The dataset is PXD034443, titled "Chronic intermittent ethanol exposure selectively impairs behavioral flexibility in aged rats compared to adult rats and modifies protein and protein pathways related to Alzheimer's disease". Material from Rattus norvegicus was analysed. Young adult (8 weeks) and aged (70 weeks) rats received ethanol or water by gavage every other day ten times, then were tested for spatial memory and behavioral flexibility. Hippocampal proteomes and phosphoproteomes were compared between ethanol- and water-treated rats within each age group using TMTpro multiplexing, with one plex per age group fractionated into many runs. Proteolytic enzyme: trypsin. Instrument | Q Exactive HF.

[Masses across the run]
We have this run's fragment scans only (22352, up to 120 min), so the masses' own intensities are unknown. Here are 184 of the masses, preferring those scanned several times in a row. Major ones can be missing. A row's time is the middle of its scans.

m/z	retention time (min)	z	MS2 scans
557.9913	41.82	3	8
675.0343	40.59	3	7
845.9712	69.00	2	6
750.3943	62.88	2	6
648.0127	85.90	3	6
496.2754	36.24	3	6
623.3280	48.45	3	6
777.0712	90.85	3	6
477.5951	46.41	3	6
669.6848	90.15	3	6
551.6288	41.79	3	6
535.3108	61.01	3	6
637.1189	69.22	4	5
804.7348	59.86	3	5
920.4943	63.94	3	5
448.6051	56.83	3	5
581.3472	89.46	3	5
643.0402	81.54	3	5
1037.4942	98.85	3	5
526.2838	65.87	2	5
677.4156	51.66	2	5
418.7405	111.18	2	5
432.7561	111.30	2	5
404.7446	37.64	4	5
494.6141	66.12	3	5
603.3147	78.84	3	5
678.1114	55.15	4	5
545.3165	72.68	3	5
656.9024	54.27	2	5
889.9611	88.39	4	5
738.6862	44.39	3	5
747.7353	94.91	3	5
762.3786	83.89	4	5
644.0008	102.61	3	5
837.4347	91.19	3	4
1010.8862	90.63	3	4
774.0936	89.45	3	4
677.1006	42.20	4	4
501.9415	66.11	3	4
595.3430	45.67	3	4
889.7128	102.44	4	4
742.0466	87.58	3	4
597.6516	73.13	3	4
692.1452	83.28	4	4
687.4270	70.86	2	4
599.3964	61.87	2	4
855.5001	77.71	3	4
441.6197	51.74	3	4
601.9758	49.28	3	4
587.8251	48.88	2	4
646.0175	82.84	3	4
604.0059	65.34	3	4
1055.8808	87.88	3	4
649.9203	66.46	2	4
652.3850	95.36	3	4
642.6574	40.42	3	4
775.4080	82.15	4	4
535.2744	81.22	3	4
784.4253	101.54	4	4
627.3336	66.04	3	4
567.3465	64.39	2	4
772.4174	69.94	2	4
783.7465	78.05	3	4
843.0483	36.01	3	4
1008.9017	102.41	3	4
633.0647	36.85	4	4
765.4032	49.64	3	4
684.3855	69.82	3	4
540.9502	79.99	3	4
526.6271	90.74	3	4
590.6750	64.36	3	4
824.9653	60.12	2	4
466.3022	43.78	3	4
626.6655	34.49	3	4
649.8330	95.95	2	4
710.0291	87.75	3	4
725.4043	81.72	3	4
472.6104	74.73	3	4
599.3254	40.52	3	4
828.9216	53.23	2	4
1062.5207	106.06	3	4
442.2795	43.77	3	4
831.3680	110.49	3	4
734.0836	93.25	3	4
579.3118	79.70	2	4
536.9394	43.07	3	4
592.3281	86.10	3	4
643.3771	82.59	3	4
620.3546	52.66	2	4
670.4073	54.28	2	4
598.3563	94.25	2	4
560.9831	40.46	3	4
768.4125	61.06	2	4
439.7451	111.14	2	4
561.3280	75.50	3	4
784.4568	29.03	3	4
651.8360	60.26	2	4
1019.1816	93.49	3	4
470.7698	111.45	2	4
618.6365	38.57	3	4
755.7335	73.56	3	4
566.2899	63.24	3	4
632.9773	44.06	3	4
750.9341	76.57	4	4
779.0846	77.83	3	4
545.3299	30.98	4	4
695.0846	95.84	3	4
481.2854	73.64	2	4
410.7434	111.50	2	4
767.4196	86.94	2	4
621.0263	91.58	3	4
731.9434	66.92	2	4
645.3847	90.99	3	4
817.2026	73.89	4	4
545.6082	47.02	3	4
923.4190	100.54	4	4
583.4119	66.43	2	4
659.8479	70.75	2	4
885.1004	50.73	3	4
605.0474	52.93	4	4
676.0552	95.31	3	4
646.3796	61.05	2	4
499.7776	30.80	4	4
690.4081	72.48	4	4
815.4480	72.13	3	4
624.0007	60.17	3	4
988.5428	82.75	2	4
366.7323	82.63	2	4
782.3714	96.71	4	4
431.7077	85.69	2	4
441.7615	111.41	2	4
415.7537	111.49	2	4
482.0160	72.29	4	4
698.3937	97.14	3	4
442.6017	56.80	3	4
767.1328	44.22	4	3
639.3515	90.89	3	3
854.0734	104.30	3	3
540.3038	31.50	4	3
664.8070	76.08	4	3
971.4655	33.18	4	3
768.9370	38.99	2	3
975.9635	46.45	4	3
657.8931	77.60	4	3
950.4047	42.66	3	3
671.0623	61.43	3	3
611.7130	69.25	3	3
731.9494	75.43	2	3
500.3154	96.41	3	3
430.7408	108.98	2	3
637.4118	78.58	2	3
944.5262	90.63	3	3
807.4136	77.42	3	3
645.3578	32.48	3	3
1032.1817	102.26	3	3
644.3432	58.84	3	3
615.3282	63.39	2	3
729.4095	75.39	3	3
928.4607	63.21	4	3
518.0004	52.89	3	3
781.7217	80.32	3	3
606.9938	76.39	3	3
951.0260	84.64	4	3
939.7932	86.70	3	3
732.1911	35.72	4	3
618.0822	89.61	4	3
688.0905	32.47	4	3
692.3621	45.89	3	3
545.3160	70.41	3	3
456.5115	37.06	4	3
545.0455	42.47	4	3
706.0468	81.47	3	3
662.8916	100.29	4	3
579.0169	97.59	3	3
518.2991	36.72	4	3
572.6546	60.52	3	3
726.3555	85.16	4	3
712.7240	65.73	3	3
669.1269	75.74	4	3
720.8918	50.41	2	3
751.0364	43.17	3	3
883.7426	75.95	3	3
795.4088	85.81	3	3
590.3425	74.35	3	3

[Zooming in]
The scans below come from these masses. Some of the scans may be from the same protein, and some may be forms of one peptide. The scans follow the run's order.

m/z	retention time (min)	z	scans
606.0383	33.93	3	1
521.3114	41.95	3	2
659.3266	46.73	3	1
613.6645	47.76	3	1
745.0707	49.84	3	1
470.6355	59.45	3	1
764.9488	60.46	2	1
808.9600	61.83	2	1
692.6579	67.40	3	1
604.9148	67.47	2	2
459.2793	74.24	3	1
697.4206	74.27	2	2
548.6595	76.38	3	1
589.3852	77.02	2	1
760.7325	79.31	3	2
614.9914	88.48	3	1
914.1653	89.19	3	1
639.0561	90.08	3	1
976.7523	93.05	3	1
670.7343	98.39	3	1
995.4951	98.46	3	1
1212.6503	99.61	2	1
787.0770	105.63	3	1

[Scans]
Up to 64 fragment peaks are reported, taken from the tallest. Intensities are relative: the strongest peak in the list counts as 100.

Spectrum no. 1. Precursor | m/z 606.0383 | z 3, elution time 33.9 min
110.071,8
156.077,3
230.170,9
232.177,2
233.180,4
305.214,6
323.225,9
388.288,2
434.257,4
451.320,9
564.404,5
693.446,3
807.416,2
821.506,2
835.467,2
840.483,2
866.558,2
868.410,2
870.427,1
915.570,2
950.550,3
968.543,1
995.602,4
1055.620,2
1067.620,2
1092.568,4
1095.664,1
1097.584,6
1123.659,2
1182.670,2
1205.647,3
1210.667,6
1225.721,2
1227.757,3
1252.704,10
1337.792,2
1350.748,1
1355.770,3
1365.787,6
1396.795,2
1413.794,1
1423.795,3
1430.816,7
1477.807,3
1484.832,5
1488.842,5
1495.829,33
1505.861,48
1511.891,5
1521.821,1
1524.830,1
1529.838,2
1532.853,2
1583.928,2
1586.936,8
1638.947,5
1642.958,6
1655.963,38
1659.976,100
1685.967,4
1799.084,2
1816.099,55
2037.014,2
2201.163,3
Peak labels: whole tag 305.21, b(1) 434.26, y(1) 451.32, y(2) 564.40, y(3) 693.45, y(4) 821.51, b(2) 866.56, y(5) 950.55, b(3) 995.60, a(4) 1095.66, b(4) 1123.66, b(5) 1252.70, a(6) 1337.79, b(6) 1365.79, prec 1816.10
Assignment: [TMTpro]-EK[TMTpro]EQEIK[TMTpro]
Reliability: good, 90%

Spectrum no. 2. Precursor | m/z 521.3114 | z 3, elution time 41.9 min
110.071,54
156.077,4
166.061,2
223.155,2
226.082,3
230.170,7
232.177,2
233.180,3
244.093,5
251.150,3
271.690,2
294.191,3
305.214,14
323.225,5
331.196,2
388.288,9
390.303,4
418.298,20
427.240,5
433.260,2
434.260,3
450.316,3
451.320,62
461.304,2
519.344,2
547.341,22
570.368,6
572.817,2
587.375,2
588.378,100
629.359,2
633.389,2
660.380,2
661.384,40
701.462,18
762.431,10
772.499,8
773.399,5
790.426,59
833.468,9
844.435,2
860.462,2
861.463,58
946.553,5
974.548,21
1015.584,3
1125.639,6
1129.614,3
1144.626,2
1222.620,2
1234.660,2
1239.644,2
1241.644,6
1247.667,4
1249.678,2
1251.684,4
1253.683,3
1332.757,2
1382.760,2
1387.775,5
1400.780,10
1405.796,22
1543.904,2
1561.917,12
Peak labels: immonium H 110.07, LH-CO internal 223.16, EN-H2O internal 226.08, EN internal 244.09, LH internal 251.15, whole tag 305.21, a(1) 390.30, b(1) 418.30, y(1) 451.32, a(2) 519.34, b(2) 547.34, y(2)-H2O 570.37, y(7)(2+) 572.82, y(2) 588.38, a(3) 633.39, b(3) 661.38, y(3) 701.46, a(4) 762.43, y(4) 772.50, b(4)-NH3 773.40, b(4) 790.43, a(5) 833.47, b(5)-NH3 844.44, b(5) 861.46, a(6) 946.55, b(6) 974.55, y(6) 1015.58, y(7) 1144.63, prec 1561.92
Assignment: [TMTpro]-LENEALHK[TMTpro]
Reliability: firm, 99%

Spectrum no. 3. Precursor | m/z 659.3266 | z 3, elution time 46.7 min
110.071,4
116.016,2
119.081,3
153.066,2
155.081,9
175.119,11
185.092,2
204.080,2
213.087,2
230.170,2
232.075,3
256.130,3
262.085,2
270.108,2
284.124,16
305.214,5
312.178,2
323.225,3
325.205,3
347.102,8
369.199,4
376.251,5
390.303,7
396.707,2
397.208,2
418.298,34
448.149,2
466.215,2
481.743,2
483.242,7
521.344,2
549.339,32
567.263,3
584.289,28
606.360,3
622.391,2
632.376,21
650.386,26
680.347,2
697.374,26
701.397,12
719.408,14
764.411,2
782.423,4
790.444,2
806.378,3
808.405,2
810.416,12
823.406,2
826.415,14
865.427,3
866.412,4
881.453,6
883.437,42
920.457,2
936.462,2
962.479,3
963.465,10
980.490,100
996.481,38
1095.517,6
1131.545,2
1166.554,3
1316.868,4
Peak labels: immonium H 110.07, PG internal 155.08, y(1) 175.12, DP-CO internal 185.09, C[Carbamidomethyl]A-CO internal 204.08, DP internal 213.09, C[Carbamidomethyl]A internal 232.08, TC[Carbamidomethyl] internal 262.09, DPG internal 270.11, ADP internal 284.12, whole tag 305.21, y(2) 312.18, C[Carbamidomethyl]AD internal 347.10, y(3) 369.20, a(1) 390.30, PGEI internal 397.21, b(1) 418.30, TC[Carbamidomethyl]AD internal 448.15, y(4)-NH3 466.22, y(9)-H2O(2+) 481.74, y(4) 483.24, a(2) 521.34, b(2) 549.34, y(5)-NH3 567.26, y(5) 584.29, a(3) 622.39, b(3)-H2O 632.38, b(3) 650.39, y(6)-NH3 680.35, y(6) 697.37, a(4) 782.42, y(7)-H2O 808.41, b(4) 810.42, y(7) 826.42, y(8)-H2O 865.43, y(8)-NH3 866.41, b(5) 881.45, y(8) 883.44, y(9)-H2O 962.48, y(9)-NH3 963.47, y(9) 980.49, b(6) 996.48, y(10) 1095.52, y(11) 1166.55
Assignment: [TMTpro]-IMTC[Carbamidomethyl]ADPGEITNGHR
Reliability: firm, 99%

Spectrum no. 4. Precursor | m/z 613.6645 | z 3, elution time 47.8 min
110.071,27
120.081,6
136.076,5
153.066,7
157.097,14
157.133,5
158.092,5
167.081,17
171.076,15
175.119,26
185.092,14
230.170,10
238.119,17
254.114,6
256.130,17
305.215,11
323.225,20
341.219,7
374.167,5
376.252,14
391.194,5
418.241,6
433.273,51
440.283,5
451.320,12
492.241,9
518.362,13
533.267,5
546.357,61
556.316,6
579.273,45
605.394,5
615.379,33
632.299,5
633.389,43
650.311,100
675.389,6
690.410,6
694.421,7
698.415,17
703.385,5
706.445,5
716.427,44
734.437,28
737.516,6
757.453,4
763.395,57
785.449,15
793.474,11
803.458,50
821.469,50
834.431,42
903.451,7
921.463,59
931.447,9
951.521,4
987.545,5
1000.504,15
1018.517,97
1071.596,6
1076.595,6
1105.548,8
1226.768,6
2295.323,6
Peak labels: SP-CO internal 157.10, y(1)-NH3 158.09, SP-H2O internal 167.08, y(1) 175.12, SP internal 185.09, PSA-H2O internal 238.12, PSA internal 256.13, whole tag 305.22, y(3)-NH3 374.17, b(1) 376.25, y(3) 391.19, b(2) 433.27, y(4) 492.24, a(3) 518.36, b(3) 546.36, y(5) 579.27, a(4) 605.39, b(4)-H2O 615.38, y(6)-H2O 632.30, b(4) 633.39, y(6) 650.31, a(5) 706.45, b(5)-H2O 716.43, b(5) 734.44, y(7) 763.40, a(6) 793.47, b(6)-H2O 803.46, b(6) 821.47, y(8) 834.43, y(9)-H2O 903.45, y(9) 921.46, b(8)-H2O 987.55, y(10)-H2O 1000.50, y(10) 1018.52, b(9) 1076.60, y(11) 1105.55
Assignment: [TMTpro]-AGLSTSPSAIASTSER
Reliability: firm, 99%

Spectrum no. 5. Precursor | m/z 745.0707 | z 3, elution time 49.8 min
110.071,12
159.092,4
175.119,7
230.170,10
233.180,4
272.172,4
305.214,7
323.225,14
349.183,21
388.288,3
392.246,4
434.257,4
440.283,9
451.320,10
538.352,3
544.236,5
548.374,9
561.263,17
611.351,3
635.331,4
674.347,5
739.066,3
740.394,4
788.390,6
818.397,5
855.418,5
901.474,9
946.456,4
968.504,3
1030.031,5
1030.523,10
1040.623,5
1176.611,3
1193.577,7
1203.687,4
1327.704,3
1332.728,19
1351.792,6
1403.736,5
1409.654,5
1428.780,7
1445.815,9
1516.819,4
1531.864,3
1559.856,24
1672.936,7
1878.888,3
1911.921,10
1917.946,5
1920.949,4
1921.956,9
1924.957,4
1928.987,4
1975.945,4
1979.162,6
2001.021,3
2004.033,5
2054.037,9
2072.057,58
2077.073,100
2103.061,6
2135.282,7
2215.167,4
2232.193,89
Peak labels: y(1) 175.12, whole tag 305.21, y(3) 349.18, b(1) 392.25, y(5)-NH3 544.24, y(5) 561.26, y(6) 674.35, prec-H2O(3+) 739.07, y(7) 788.39, y(8) 901.47, y(9) 1030.52, b(4) 1040.62, y(10) 1193.58, b(5) 1203.69, b(6) 1332.73, y(12) 1409.65, b(7)-NH3 1428.78, b(7) 1445.82, a(8) 1531.86, b(8) 1559.86, b(9) 1672.94
Assignment: [TMTpro]-SK[TMTpro]SEYELNIPDSSR
Reliability: firm, 99%

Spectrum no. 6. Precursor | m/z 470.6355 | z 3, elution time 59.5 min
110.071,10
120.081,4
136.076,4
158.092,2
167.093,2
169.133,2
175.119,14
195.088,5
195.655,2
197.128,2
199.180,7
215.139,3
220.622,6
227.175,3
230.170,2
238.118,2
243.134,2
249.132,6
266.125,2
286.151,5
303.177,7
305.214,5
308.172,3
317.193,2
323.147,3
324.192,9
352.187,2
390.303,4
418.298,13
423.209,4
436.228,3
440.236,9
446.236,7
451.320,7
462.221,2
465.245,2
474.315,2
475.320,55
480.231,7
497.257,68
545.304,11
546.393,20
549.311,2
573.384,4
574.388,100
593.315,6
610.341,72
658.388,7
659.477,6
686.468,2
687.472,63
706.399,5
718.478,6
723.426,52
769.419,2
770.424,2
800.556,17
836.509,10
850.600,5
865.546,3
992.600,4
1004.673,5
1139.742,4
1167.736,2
Peak labels: immonium H 110.07, y(1)-NH3 158.09, GH-CO internal 167.09, y(1) 175.12, GH internal 195.09, IL-CO internal 199.18, y(3)(2+) 220.62, IL internal 227.18, y(4)(2+) 249.13, HQ internal 266.13, y(2)-NH3 286.15, y(2) 303.18, whole tag 305.21, IGH internal 308.17, GHQ internal 323.15, a(1) 390.30, b(1) 418.30, y(3)-NH3 423.21, IGHQ internal 436.23, y(3) 440.24, b(2) 475.32, y(4)-NH3 480.23, y(4) 497.26, a(3) 546.39, b(3) 574.39, y(5)-NH3 593.32, y(5) 610.34, a(4) 659.48, b(4) 687.47, y(6)-NH3 706.40, y(6) 723.43, b(5) 800.56, y(7) 836.51, y(9) 992.60
Assignment: [TMTpro]-IGVILIGHQR
Reliability: firm, 99%

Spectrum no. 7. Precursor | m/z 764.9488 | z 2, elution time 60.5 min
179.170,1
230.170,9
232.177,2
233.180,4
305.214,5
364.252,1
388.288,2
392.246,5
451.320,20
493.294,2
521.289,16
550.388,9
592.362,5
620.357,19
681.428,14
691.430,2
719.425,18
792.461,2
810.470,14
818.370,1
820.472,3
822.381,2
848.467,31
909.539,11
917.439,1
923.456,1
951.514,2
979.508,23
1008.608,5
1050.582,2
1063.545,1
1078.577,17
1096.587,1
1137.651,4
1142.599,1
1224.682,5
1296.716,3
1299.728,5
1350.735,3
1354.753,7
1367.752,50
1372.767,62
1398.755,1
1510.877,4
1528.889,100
Peak labels: whole tag 305.21, a(1) 364.25, b(1) 392.25, y(1) 451.32, a(2) 493.29, b(2) 521.29, y(2) 550.39, a(3) 592.36, b(3) 620.36, y(3) 681.43, a(4) 691.43, b(4) 719.43, y(4)-H2O 792.46, y(4) 810.47, a(5) 820.47, b(5) 848.47, y(5) 909.54, a(6) 951.51, b(6) 979.51, y(6) 1008.61, a(7) 1050.58, b(7) 1078.58, y(7) 1137.65, prec 1528.89
Assignment: [TMTpro]-SEVVEMVK[TMTpro]
Reliability: firm, 99%

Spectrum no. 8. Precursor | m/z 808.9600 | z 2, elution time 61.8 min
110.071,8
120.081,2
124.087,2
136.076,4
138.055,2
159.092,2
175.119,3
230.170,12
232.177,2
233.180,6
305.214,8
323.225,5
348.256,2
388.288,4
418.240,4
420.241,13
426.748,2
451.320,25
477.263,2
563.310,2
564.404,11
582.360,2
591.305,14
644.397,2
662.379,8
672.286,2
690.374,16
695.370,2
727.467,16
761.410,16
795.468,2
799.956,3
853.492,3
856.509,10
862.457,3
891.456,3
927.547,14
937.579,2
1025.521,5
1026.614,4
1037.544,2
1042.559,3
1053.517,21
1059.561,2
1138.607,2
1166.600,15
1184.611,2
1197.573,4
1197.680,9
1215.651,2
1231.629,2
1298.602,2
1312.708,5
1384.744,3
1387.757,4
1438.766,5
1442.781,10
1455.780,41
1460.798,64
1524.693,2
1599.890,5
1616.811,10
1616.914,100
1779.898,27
Peak labels: immonium Y 136.08, whole tag 305.21, b(1) 420.24, y(1) 451.32, b(2) 477.26, a(3) 563.31, y(2) 564.40, b(3) 591.31, a(4) 662.38, b(4) 690.37, y(3) 727.47, b(5) 761.41, prec-H2O(2+) 799.96, y(4) 856.51, y(5) 927.55, a(7) 1025.52, y(6) 1026.61, b(7) 1053.52, a(8) 1138.61, b(8) 1166.60, y(8) 1197.68, prec 1616.91
Assignment: [TMTpro]-DGNVAEYLK[TMTpro]
Reliability: firm, 99%

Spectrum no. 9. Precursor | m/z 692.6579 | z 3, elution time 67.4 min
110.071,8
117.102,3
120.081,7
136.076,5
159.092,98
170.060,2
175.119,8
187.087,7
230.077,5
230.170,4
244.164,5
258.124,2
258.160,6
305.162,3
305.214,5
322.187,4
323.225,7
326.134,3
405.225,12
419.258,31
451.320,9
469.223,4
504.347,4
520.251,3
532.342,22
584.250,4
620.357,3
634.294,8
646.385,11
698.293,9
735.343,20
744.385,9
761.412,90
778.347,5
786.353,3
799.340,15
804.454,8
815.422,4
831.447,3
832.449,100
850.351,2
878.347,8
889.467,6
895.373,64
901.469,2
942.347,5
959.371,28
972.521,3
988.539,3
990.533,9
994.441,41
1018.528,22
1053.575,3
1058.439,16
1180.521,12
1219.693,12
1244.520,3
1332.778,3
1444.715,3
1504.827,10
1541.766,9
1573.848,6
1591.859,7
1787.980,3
Peak labels: immonium F 120.08, immonium W 159.09, y(1) 175.12, ND internal 230.08, AW internal 258.12, y(2)-NH3 305.16, whole tag 305.21, y(2) 322.19, y(3)-CH4SO 405.23, b(1) 419.26, y(3) 469.22, a(2) 504.35, y(4)-CH4SO 520.25, b(2) 532.34, y(4) 584.25, y(5)-CH4SO 634.29, b(3) 646.39, y(5) 698.29, y(6)-CH4SO 735.34, b(4)-NH3 744.39, b(4) 761.41, y(6) 799.34, a(5) 804.45, b(5)-NH3 815.42, b(5) 832.45, y(7)-CH4SO 895.37, y(7)-NH3 942.35, y(7) 959.37, a(6) 990.53, y(8)-CH4SO 994.44, b(6) 1018.53, y(8) 1058.44, y(9)-CH4SO 1180.52, y(9) 1244.52
Assignment: [TMTpro]-NINDAWVC[Carbamidomethyl]TNDM[Oxidation]FR
Reliability: firm, 99%

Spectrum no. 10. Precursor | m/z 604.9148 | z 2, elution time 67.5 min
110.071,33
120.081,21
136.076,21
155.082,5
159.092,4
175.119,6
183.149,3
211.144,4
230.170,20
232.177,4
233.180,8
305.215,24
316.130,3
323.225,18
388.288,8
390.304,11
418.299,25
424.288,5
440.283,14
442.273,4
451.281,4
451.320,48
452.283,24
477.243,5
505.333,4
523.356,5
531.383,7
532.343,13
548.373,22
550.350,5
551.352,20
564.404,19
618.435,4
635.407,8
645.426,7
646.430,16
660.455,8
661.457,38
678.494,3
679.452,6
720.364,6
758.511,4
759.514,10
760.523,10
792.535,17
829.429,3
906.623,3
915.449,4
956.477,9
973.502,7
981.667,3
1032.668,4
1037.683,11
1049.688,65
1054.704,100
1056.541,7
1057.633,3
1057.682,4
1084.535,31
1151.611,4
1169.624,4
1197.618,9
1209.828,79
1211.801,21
Peak labels: none
Assignment: unassigned

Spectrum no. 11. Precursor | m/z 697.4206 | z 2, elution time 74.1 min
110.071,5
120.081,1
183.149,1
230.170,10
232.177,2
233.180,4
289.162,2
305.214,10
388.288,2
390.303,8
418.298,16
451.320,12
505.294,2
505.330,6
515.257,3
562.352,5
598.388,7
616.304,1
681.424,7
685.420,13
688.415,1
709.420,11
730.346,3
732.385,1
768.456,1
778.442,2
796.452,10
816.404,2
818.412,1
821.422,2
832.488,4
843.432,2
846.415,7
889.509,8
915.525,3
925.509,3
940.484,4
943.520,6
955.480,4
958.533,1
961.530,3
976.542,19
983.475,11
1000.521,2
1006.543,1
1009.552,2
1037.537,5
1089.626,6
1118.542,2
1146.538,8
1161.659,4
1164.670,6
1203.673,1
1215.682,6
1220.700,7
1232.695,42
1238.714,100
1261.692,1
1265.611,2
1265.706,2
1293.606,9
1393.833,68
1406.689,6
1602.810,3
Peak labels: immonium F 120.08, whole tag 305.21, a(1) 390.30, b(1) 418.30, y(1) 451.32, b(2) 505.33, b(3) 562.35, y(2) 598.39, a(4) 681.42, y(3) 685.42, prec-H2O(2+) 688.42, b(4) 709.42, a(5) 768.46, b(5)-H2O 778.44, b(5) 796.45, y(4) 832.49, y(5) 889.51, a(6) 915.53, b(6)-H2O 925.51, b(6) 943.52, y(6)-H2O 958.53, y(6) 976.54, prec 1393.83
Assignment: [TMTpro]-LSGFSFK[TMTpro]
Reliability: firm, 99%

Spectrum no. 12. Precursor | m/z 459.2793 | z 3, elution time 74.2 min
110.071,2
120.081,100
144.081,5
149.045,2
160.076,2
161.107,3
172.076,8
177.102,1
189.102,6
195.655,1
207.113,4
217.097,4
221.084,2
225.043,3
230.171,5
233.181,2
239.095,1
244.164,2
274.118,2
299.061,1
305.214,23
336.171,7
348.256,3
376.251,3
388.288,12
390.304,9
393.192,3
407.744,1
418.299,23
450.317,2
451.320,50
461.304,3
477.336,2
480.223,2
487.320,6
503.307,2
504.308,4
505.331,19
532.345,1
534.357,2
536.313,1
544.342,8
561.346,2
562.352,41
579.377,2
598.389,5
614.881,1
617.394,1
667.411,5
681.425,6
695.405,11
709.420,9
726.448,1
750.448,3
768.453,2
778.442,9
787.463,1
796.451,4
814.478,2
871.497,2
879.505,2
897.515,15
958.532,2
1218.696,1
Compared with scan 11, this peptide measures about 18.01 Da lighter. Recurring here: that scan's b(1), b(2), b(3), b(4), y(1) and y(2). Shifted by that mass: that scan's b(5) to 778.44, y(3) to 667.41, y(4) to 814.48, y(5) to 871.50, y(6) to 958.53.
Peak labels: immonium F 120.08, FS[Dehydrated]-CO internal 189.10, FS[Dehydrated] internal 217.10, GFS[Dehydrated] internal 274.12, whole tag 305.21, a(1) 390.30, y(4)(2+) 407.74, b(1) 418.30, y(1) 451.32, a(2) 477.34, b(2)-H2O 487.32, b(2) 505.33, a(3) 534.36, b(3)-H2O 544.34, b(3) 562.35, y(2) 598.39, y(3) 667.41, a(4) 681.43, b(4) 709.42, a(5) 750.45, b(5) 778.44, y(4) 814.48, y(5) 871.50, y(6) 958.53
Assignment: [TMTpro]-LSGFS[Dehydrated]FK[TMTpro]
Reliability: good, 90%

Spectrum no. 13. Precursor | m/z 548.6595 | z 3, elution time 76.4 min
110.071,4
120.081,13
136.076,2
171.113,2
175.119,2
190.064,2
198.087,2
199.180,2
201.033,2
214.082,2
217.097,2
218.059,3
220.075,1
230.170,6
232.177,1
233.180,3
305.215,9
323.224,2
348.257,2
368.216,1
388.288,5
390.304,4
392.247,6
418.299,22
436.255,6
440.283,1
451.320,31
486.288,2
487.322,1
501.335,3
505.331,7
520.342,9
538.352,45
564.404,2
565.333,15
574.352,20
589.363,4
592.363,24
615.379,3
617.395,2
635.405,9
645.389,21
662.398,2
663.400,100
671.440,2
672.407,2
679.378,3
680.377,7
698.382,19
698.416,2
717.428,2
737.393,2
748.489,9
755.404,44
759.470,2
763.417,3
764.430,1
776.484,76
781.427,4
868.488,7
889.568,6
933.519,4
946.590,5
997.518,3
Peak labels: LG internal 171.11, GC[Carbamidomethyl]-CO internal 190.06, GC[Carbamidomethyl] internal 218.06, whole tag 305.22, b(1) 392.25, y(1) 451.32, b(2)-H2O 487.32, b(2) 505.33, y(2)-H2O 520.34, y(2) 538.35, b(3)-H2O 574.35, b(3) 592.36, a(4) 635.41, b(4)-H2O 645.39, b(4) 663.40, y(3)-H2O 680.38, y(3) 698.38, y(4)-H2O 737.39, a(5) 748.49, y(4) 755.40, b(5) 776.48, y(5) 868.49, b(6) 889.57, b(7) 946.59
Assignment: [TMTpro]-SLSALLGC[Carbamidomethyl]SK[TMTpro]
Reliability: firm, 99%

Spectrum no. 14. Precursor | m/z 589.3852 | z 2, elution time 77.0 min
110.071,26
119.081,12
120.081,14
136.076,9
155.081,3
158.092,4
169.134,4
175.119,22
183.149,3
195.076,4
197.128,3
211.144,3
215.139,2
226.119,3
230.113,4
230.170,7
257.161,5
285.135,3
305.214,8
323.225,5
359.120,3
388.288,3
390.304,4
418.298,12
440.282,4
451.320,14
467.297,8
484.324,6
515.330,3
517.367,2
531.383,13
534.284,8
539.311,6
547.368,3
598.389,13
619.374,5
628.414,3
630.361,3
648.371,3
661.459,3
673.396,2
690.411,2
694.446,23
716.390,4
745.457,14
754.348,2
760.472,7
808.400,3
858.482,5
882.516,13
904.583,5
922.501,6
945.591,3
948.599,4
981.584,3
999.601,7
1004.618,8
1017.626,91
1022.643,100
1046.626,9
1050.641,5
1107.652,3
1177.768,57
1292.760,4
Peak labels: immonium Y 136.08, y(1)-NH3 158.09, y(1) 175.12, y(2)-NH3 257.16, whole tag 305.21, a(1) 390.30, b(1) 418.30, y(4)-NH3 467.30, y(4) 484.32, b(2) 531.38, y(5)-NH3 630.36, b(3) 694.45, y(6) 760.47, b(5) 904.58, prec 1177.77
Assignment: [TMTpro]-LLYPIVR
Reliability: good, 95%

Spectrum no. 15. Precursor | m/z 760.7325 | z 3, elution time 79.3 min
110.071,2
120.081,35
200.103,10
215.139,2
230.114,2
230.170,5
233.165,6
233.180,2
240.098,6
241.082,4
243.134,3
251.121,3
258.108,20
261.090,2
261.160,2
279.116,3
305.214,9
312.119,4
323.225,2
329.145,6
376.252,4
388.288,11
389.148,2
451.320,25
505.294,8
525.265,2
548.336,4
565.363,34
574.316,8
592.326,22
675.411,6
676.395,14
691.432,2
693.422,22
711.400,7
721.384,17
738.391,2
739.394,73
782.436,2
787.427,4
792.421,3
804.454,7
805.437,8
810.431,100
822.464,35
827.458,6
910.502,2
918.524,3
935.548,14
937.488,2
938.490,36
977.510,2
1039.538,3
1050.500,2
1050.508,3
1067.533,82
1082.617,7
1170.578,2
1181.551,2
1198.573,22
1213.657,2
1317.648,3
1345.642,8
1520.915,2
Peak labels: immonium F 120.08, AQ internal 200.10, IE-CO internal 215.14, QE-CO internal 230.11, FI-CO internal 233.17, QE-H2O internal 240.10, IE internal 243.13, MF-CO internal 251.12, QE internal 258.11, EM internal 261.09, FI internal 261.16, MF internal 279.12, whole tag 305.21, AQE internal 329.15, b(1) 376.25, QEM internal 389.15, y(1) 451.32, b(2) 505.29, y(2)-NH3 548.34, y(2) 565.36, b(3)-H2O 574.32, b(3) 592.33, y(3)-H2O 675.41, y(3)-NH3 676.40, y(3) 693.42, a(4) 711.40, b(4)-H2O 721.38, b(4) 739.39, a(5) 782.44, b(5)-H2O 792.42, y(4)-H2O 804.45, y(4)-NH3 805.44, b(5) 810.43, y(4) 822.46, y(5)-NH3 918.52, y(5) 935.55, b(6) 938.49, a(7) 1039.54, b(7)-NH3 1050.51, b(7) 1067.53, y(6) 1082.62, a(8) 1170.58, b(8)-NH3 1181.55, b(8) 1198.57, y(7) 1213.66, a(9) 1317.65, b(9) 1345.64
Assignment: [TMTpro]-AESFAQEMFIEQNK[TMTpro]
Reliability: firm, 99%

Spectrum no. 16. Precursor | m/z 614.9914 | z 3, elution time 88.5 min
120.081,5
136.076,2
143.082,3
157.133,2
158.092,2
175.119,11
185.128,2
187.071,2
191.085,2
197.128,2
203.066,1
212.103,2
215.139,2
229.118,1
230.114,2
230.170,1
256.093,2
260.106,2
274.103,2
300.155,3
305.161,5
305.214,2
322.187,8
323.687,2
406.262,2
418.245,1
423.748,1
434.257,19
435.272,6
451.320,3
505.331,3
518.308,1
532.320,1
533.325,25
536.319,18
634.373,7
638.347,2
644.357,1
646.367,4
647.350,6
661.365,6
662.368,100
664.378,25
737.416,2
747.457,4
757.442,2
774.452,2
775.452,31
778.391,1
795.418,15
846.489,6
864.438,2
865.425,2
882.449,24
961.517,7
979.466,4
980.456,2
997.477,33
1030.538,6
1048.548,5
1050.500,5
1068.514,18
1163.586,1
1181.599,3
Peak labels: immonium F 120.08, LA-CO internal 157.13, y(1)-NH3 158.09, y(1) 175.12, LA internal 185.13, AD internal 187.07, TL-H2O internal 197.13, DS internal 203.07, QT-H2O internal 212.10, TL internal 215.14, VE internal 229.12, QT internal 230.11, ADS-H2O internal 256.09, MQ internal 260.11, ADS internal 274.10, LAD internal 300.16, y(2)-NH3 305.16, whole tag 305.21, y(2) 322.19, y(5)-H2O(2+) 323.69, a(1) 406.26, y(3)-NH3 418.25, b(1) 434.26, y(3) 435.27, a(2) 505.33, y(4)-H2O 518.31, b(2) 533.33, y(4) 536.32, a(3) 634.37, b(3)-H2O 644.36, y(5)-H2O 646.37, y(5)-NH3 647.35, b(3) 662.37, y(5) 664.38, a(4) 747.46, b(4)-H2O 757.44, b(4) 775.45, y(6)-NH3 778.39, y(6) 795.42, b(5) 846.49, y(7)-H2O 864.44, y(7)-NH3 865.43, y(7) 882.45, b(6) 961.52, y(8)-H2O 979.47, y(8)-NH3 980.46, y(8) 997.48, b(7)-H2O 1030.54, b(7) 1048.55, y(9)-H2O 1050.50, y(9) 1068.51, y(10)-H2O 1163.59, y(10) 1181.60
Assignment: [TMTpro]-EVELADSMQTLFR
Reliability: firm, 99%

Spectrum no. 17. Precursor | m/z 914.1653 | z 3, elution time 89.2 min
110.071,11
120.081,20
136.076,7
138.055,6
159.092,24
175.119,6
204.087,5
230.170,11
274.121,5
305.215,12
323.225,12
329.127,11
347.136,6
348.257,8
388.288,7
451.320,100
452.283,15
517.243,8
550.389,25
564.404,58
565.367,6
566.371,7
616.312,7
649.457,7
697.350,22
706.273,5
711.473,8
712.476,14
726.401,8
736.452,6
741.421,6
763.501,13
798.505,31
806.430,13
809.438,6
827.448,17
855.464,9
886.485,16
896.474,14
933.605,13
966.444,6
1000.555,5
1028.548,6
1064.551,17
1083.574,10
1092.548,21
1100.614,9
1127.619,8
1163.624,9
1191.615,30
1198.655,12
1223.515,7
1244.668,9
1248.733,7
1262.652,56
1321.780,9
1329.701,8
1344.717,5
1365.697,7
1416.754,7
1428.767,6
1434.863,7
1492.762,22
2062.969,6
Peak labels: immonium H 110.07, immonium Y 136.08, immonium W 159.09, whole tag 305.22, y(1) 451.32, y(2) 550.39, y(3) 649.46, b(10)(2+) 697.35, y(4) 763.50, y(6) 933.61, b(7)-CH4SO 1028.55, a(7) 1064.55, b(7) 1092.55, b(8)-CH4SO 1127.62, a(8) 1163.62, b(8) 1191.62, b(9)-CH4SO 1198.66, y(8) 1248.73, b(9) 1262.65, b(10)-CH4SO 1329.70, b(11)-CH4SO 1428.77, b(11) 1492.76
Assignment: [TMTpro]-YM[Oxidation]HSGPVVAMVWEGLNVVK[TMTpro]
Reliability: firm, 99%

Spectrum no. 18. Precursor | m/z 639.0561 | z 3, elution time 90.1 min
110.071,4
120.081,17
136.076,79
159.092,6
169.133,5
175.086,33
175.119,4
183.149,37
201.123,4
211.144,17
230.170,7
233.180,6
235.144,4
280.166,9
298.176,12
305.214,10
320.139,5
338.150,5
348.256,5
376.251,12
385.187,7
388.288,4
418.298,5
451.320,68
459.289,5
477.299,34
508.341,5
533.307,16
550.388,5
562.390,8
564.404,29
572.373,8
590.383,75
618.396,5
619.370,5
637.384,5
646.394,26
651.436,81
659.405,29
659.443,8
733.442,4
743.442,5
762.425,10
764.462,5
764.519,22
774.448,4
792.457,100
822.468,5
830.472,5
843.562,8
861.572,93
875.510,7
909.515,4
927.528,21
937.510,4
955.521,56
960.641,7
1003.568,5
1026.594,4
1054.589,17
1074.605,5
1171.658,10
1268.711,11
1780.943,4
Peak labels: immonium Y 136.08, immonium W 159.09, PL-CO internal 183.15, LS internal 201.12, PL internal 211.14, PLS-H2O internal 280.17, PLS internal 298.18, whole tag 305.21, a(1) 348.26, b(1) 376.25, y(1) 451.32, b(2)-H2O 459.29, b(2) 477.30, a(3) 562.39, y(2) 564.40, b(3)-H2O 572.37, b(3) 590.38, y(3) 651.44, a(4) 764.46, y(4) 764.52, b(4)-H2O 774.45, b(4) 792.46, y(5)-H2O 843.56, y(5) 861.57, a(5) 927.53, b(5)-H2O 937.51, b(5) 955.52, y(6) 960.64, a(6) 1026.59, b(6) 1054.59
Assignment: [TMTpro]-ATLW[Oxidation]YVPLSLK[TMTpro]
Reliability: good, 90%

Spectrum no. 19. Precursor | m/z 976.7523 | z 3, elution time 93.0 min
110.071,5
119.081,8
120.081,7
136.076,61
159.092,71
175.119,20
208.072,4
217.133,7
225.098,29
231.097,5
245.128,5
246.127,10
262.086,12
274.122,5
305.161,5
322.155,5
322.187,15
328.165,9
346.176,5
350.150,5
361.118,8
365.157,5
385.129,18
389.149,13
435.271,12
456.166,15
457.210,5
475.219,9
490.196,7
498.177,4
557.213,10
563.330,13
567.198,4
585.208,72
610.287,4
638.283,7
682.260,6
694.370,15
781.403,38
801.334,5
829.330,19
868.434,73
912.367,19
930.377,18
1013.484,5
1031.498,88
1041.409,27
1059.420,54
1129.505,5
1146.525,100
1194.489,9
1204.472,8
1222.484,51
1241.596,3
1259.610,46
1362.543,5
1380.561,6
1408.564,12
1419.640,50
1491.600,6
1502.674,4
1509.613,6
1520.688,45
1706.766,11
Peak labels: immonium H 110.07, immonium F 120.08, immonium Y 136.08, immonium W 159.09, y(1) 175.12, PF-CO internal 217.13, b(2) 225.10, TE internal 231.10, PF internal 245.13, C[Carbamidomethyl]L-CO internal 246.13, TC[Carbamidomethyl] internal 262.09, C[Carbamidomethyl]L internal 274.12, y(2)-NH3 305.16, YW-CO internal 322.16, y(2) 322.19, PFT-H2O internal 328.17, PFT internal 346.18, YW internal 350.15, C[Carbamidomethyl]AE internal 361.12, b(3) 385.13, C[Carbamidomethyl]LD internal 389.15, y(3) 435.27, b(4) 456.17, EPFT internal 475.22, TC[Carbamidomethyl]LD internal 490.20, HC[Carbamidomethyl]AE internal 498.18, a(5) 557.21, y(4) 563.33, b(5)-H2O 567.20, b(5) 585.21, PFTEY internal 638.28, b(6) 682.26, y(5) 694.37, y(6) 781.40, a(7) 801.33, b(7) 829.33, y(7) 868.43, b(8)-H2O 912.37, b(8) 930.38, y(8)-H2O 1013.48, y(8) 1031.50, b(9)-H2O 1041.41, b(9) 1059.42, y(9)-NH3 1129.51, y(9) 1146.53, a(10) 1194.49, b(10)-H2O 1204.47, b(10) 1222.48, y(10)-H2O 1241.60, y(10) 1259.61, a(11) 1380.56, b(11) 1408.56, y(11) 1419.64, b(12)-H2O 1491.60, y(12)-H2O 1502.67, b(12) 1509.61, y(12) 1520.69, y(13) 1706.77
Assignment: SHC[Carbamidomethyl]AEPFTEYWTC[Carbamidomethyl]LDYSSMQLFR
Reliability: firm, 99%

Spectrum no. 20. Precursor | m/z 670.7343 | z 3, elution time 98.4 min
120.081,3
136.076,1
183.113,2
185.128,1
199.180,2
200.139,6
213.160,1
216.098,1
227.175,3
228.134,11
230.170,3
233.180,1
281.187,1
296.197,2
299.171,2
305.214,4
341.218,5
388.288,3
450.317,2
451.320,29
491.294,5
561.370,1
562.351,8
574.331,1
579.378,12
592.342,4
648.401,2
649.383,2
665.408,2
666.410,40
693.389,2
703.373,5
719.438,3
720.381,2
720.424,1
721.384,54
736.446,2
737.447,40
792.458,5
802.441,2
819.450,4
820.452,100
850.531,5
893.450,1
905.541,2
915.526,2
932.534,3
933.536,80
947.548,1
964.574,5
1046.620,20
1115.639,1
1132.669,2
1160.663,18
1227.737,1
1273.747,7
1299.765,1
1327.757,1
Peak labels: IA internal 185.13, LL-CO internal 199.18, LN-CO internal 200.14, VL internal 213.16, SQ internal 216.10, LL internal 227.18, LN internal 228.13, NIA internal 299.17, whole tag 305.21, LLN internal 341.22, y(1) 451.32, b(1) 491.29, y(2)-H2O 561.37, y(2)-NH3 562.35, b(2)-H2O 574.33, y(2) 579.38, b(2) 592.34, y(3)-H2O 648.40, y(3)-NH3 649.38, y(3) 666.41, a(3) 693.39, b(3)-H2O 703.37, y(4)-H2O 719.44, y(4)-NH3 720.42, b(3) 721.38, y(4) 737.45, a(4) 792.46, b(4)-H2O 802.44, b(4) 820.45, y(5) 850.53, a(5) 905.54, b(5)-H2O 915.53, b(5) 933.54, y(6)-NH3 947.55, y(6) 964.57, b(6) 1046.62, a(7) 1132.67, b(7) 1160.66, b(8) 1273.75, b(9)-NH3 1327.76
Assignment: [TMTpro]-WTEVLLNIASQK[TMTpro]
Reliability: firm, 99%

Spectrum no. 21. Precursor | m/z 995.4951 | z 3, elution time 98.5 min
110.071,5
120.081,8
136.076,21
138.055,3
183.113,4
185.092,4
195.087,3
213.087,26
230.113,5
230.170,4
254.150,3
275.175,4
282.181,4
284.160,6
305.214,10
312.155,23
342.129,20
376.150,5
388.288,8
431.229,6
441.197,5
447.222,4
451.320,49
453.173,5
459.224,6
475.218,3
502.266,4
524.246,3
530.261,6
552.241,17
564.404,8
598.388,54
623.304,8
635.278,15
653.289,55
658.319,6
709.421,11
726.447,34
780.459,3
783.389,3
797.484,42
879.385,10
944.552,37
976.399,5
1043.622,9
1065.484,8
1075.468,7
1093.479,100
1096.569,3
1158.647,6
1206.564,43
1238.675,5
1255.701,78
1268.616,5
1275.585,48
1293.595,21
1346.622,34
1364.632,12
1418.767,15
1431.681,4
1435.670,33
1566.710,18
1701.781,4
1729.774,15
Peak labels: immonium H 110.07, immonium F 120.08, immonium Y 136.08, PD-CO internal 185.09, b(2) 195.09, PD internal 213.09, SAA internal 230.11, whole tag 305.21, PDV internal 312.16, PED internal 342.13, YPD internal 376.15, PEDV internal 441.20, y(1) 451.32, b(4) 453.17, PDVF internal 459.22, YPDV internal 475.22, a(5) 524.25, PDVFA internal 530.26, b(5) 552.24, y(2) 598.39, b(6)-H2O 635.28, b(6) 653.29, PDVFAQ internal 658.32, y(3)-NH3 709.42, y(3) 726.45, y(4)-NH3 780.46, y(4) 797.48, b(8) 879.39, y(5) 944.55, b(9)-H2O 976.40, y(6) 1043.62, a(10) 1065.48, b(10)-H2O 1075.47, b(10) 1093.48, y(7) 1158.65, b(11) 1206.56, y(8)-NH3 1238.68, y(8) 1255.70, b(12)-H2O 1275.59, b(12) 1293.60, b(13)-H2O 1346.62, b(13) 1364.63, y(9) 1418.77, b(14) 1435.67, b(15) 1566.71, a(16) 1701.78, b(16) 1729.77
Assignment: HGEEVTPEDVLSAAMYPDVFAQFK[TMTpro]
Reliability: firm, 99%

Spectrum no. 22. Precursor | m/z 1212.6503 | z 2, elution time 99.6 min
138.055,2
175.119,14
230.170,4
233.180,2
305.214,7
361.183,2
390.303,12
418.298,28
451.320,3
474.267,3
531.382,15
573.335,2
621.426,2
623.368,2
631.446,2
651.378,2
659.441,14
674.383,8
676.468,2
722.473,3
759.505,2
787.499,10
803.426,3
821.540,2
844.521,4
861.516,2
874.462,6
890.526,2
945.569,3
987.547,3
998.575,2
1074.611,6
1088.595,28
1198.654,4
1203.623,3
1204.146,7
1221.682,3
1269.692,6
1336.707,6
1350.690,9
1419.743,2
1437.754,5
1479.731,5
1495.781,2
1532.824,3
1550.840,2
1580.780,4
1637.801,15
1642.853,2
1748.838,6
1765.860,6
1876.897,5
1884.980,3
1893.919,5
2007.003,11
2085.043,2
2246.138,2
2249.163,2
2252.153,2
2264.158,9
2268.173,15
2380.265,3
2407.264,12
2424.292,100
Peak labels: y(1) 175.12, whole tag 305.21, y(3) 361.18, a(1) 390.30, b(1) 418.30, y(4) 474.27, b(2) 531.38, y(5) 573.34, a(3) 631.45, b(3) 659.44, y(6) 674.38, a(4) 759.51, b(4) 787.50, y(7) 803.43, b(5) 844.52, y(8) 874.46, b(6) 945.57, y(9) 987.55, b(7) 1074.61, y(10) 1088.60, y(11) 1203.62, prec-NH3(2+) 1204.15, b(8) 1221.68, b(9) 1336.71, y(12) 1350.69, b(10)-H2O 1419.74, b(10) 1437.75, y(13) 1479.73, b(11)-H2O 1532.82, b(11) 1550.84, y(14) 1580.78, y(15) 1637.80, y(16)-NH3 1748.84, y(16) 1765.86, y(17)-NH3 1876.90, y(17) 1893.92, y(18) 2007.00, prec 2424.29
Assignment: [TMTpro]-ILQQGTEFDTLAETVLADR
Reliability: firm, 99%

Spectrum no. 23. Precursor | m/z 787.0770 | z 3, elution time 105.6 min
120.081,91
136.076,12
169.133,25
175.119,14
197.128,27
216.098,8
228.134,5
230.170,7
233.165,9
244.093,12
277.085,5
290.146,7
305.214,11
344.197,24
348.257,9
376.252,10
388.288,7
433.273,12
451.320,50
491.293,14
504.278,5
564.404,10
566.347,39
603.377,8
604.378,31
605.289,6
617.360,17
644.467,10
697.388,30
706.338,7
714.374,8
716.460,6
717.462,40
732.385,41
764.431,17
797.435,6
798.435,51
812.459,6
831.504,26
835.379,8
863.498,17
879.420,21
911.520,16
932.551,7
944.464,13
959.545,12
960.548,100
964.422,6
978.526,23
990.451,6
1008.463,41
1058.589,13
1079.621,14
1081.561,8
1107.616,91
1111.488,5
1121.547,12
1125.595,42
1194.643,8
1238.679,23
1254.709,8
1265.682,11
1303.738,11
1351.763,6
Peak labels: immonium F 120.08, y(1) 175.12, whole tag 305.21, a(1) 348.26, b(1) 376.25, b(2) 433.27, y(4) 504.28, b(4) 617.36, b(5)-H2O 714.37, b(5) 732.39, y(6) 764.43, y(7) 863.50, b(6) 879.42, b(7)-CH4SO 944.46, y(8) 978.53, b(7)-H2O 990.45, b(7) 1008.46, b(8) 1121.55, y(9) 1125.60, y(10) 1238.68, y(11) 1351.76
Assignment: [TMTpro]-AGPSDM[Oxidation]ELLFDVFLETVR
Reliability: firm, 99%
Further peaks fit a co-eluting peptide: [TMTpro]-WLLNEFPVFITMDK[TMTpro] (3+, m/z 787.78): y(1) 451.32, y(2) 566.35, b(2) 604.38, y(3) 697.39, b(3) 717.46, y(4) 798.44, b(4) 831.50, y(5) 911.52, b(5) 960.55, y(6) 1058.59, b(6) 1107.62, y(8) 1254.71, b(8) 1303.74

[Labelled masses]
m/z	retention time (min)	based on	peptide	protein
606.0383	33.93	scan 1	[TMTpro]-EK[TMTpro]EQEIK[TMTpro]	Herc1
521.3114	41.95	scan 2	[TMTpro]-LENEALHK[TMTpro]	Shtn1
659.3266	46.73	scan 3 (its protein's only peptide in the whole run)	[TMTpro]-IMTC[Carbamidomethyl]ADPGEITNGHR	Sez6l2 (rests on one peptide)
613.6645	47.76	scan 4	[TMTpro]-AGLSTSPSAIASTSER	Herc1
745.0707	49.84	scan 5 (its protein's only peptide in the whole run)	[TMTpro]-SK[TMTpro]SEYELNIPDSSR	Pkn2 (rests on one peptide)
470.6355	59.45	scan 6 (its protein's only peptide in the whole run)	[TMTpro]-IGVILIGHQR	Epha6 (rests on one peptide)
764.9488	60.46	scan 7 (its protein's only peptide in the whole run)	[TMTpro]-SEVVEMVK[TMTpro]	Atp8a1 (rests on one peptide)
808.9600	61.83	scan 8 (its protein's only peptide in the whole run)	[TMTpro]-DGNVAEYLK[TMTpro]	Tmcc3 (rests on one peptide)
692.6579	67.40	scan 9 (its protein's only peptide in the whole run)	[TMTpro]-NINDAWVC[Carbamidomethyl]TNDM[Oxidation]FR	Nutf2 (rests on one peptide)
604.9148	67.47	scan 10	unknown	-
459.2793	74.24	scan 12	[TMTpro]-LSGFS[Dehydrated]FK[TMTpro]	Marcks
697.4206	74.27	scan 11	[TMTpro]-LSGFSFK[TMTpro]	Marcks
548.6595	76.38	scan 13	[TMTpro]-SLSALLGC[Carbamidomethyl]SK[TMTpro]	Herc1
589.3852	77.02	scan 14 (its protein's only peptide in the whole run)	[TMTpro]-LLYPIVR	Usp35 (rests on one peptide)
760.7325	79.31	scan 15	[TMTpro]-AESFAQEMFIEQNK[TMTpro]	Shtn1
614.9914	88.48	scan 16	[TMTpro]-EVELADSMQTLFR	Nf1
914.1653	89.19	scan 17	[TMTpro]-YM[Oxidation]HSGPVVAMVWEGLNVVK[TMTpro]	Nme1
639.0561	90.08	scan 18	[TMTpro]-ATLW[Oxidation]YVPLSLK[TMTpro]	Acot7
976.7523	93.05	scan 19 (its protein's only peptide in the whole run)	SHC[Carbamidomethyl]AEPFTEYWTC[Carbamidomethyl]LDYSSMQLFR	Ndufa8 (rests on one peptide)
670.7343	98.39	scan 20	[TMTpro]-WTEVLLNIASQK[TMTpro]	Herc1
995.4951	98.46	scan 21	HGEEVTPEDVLSAAMYPDVFAQFK[TMTpro]	Pc
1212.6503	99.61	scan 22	[TMTpro]-ILQQGTEFDTLAETVLADR	Nf1
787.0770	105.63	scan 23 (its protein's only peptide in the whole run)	[TMTpro]-AGPSDM[Oxidation]ELLFDVFLETVR	Cad (rests on one peptide)

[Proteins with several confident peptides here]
- Scans 1, 4, 13 and 20: 4 peptides of HECT and RLD domain containing E3 ubiquitin protein ligase family member 1 (Herc1, A0A0G2JTT6). These scans cover residues 1927-1938, 2006-2012, 2516-2525 and 3224-3239 of its 4869 residues.
- Scans 2 and 15: 2 peptides of Shootin-1 (Shtn1, A0MZ67). These scans cover residues 231-244 and 294-301 of its 633 residues.
- Scans 16 and 22: 2 peptides of Neurofibromin (Nf1, P97526). These scans cover residues 1188-1206 and 1266-1278 of its 2820 residues.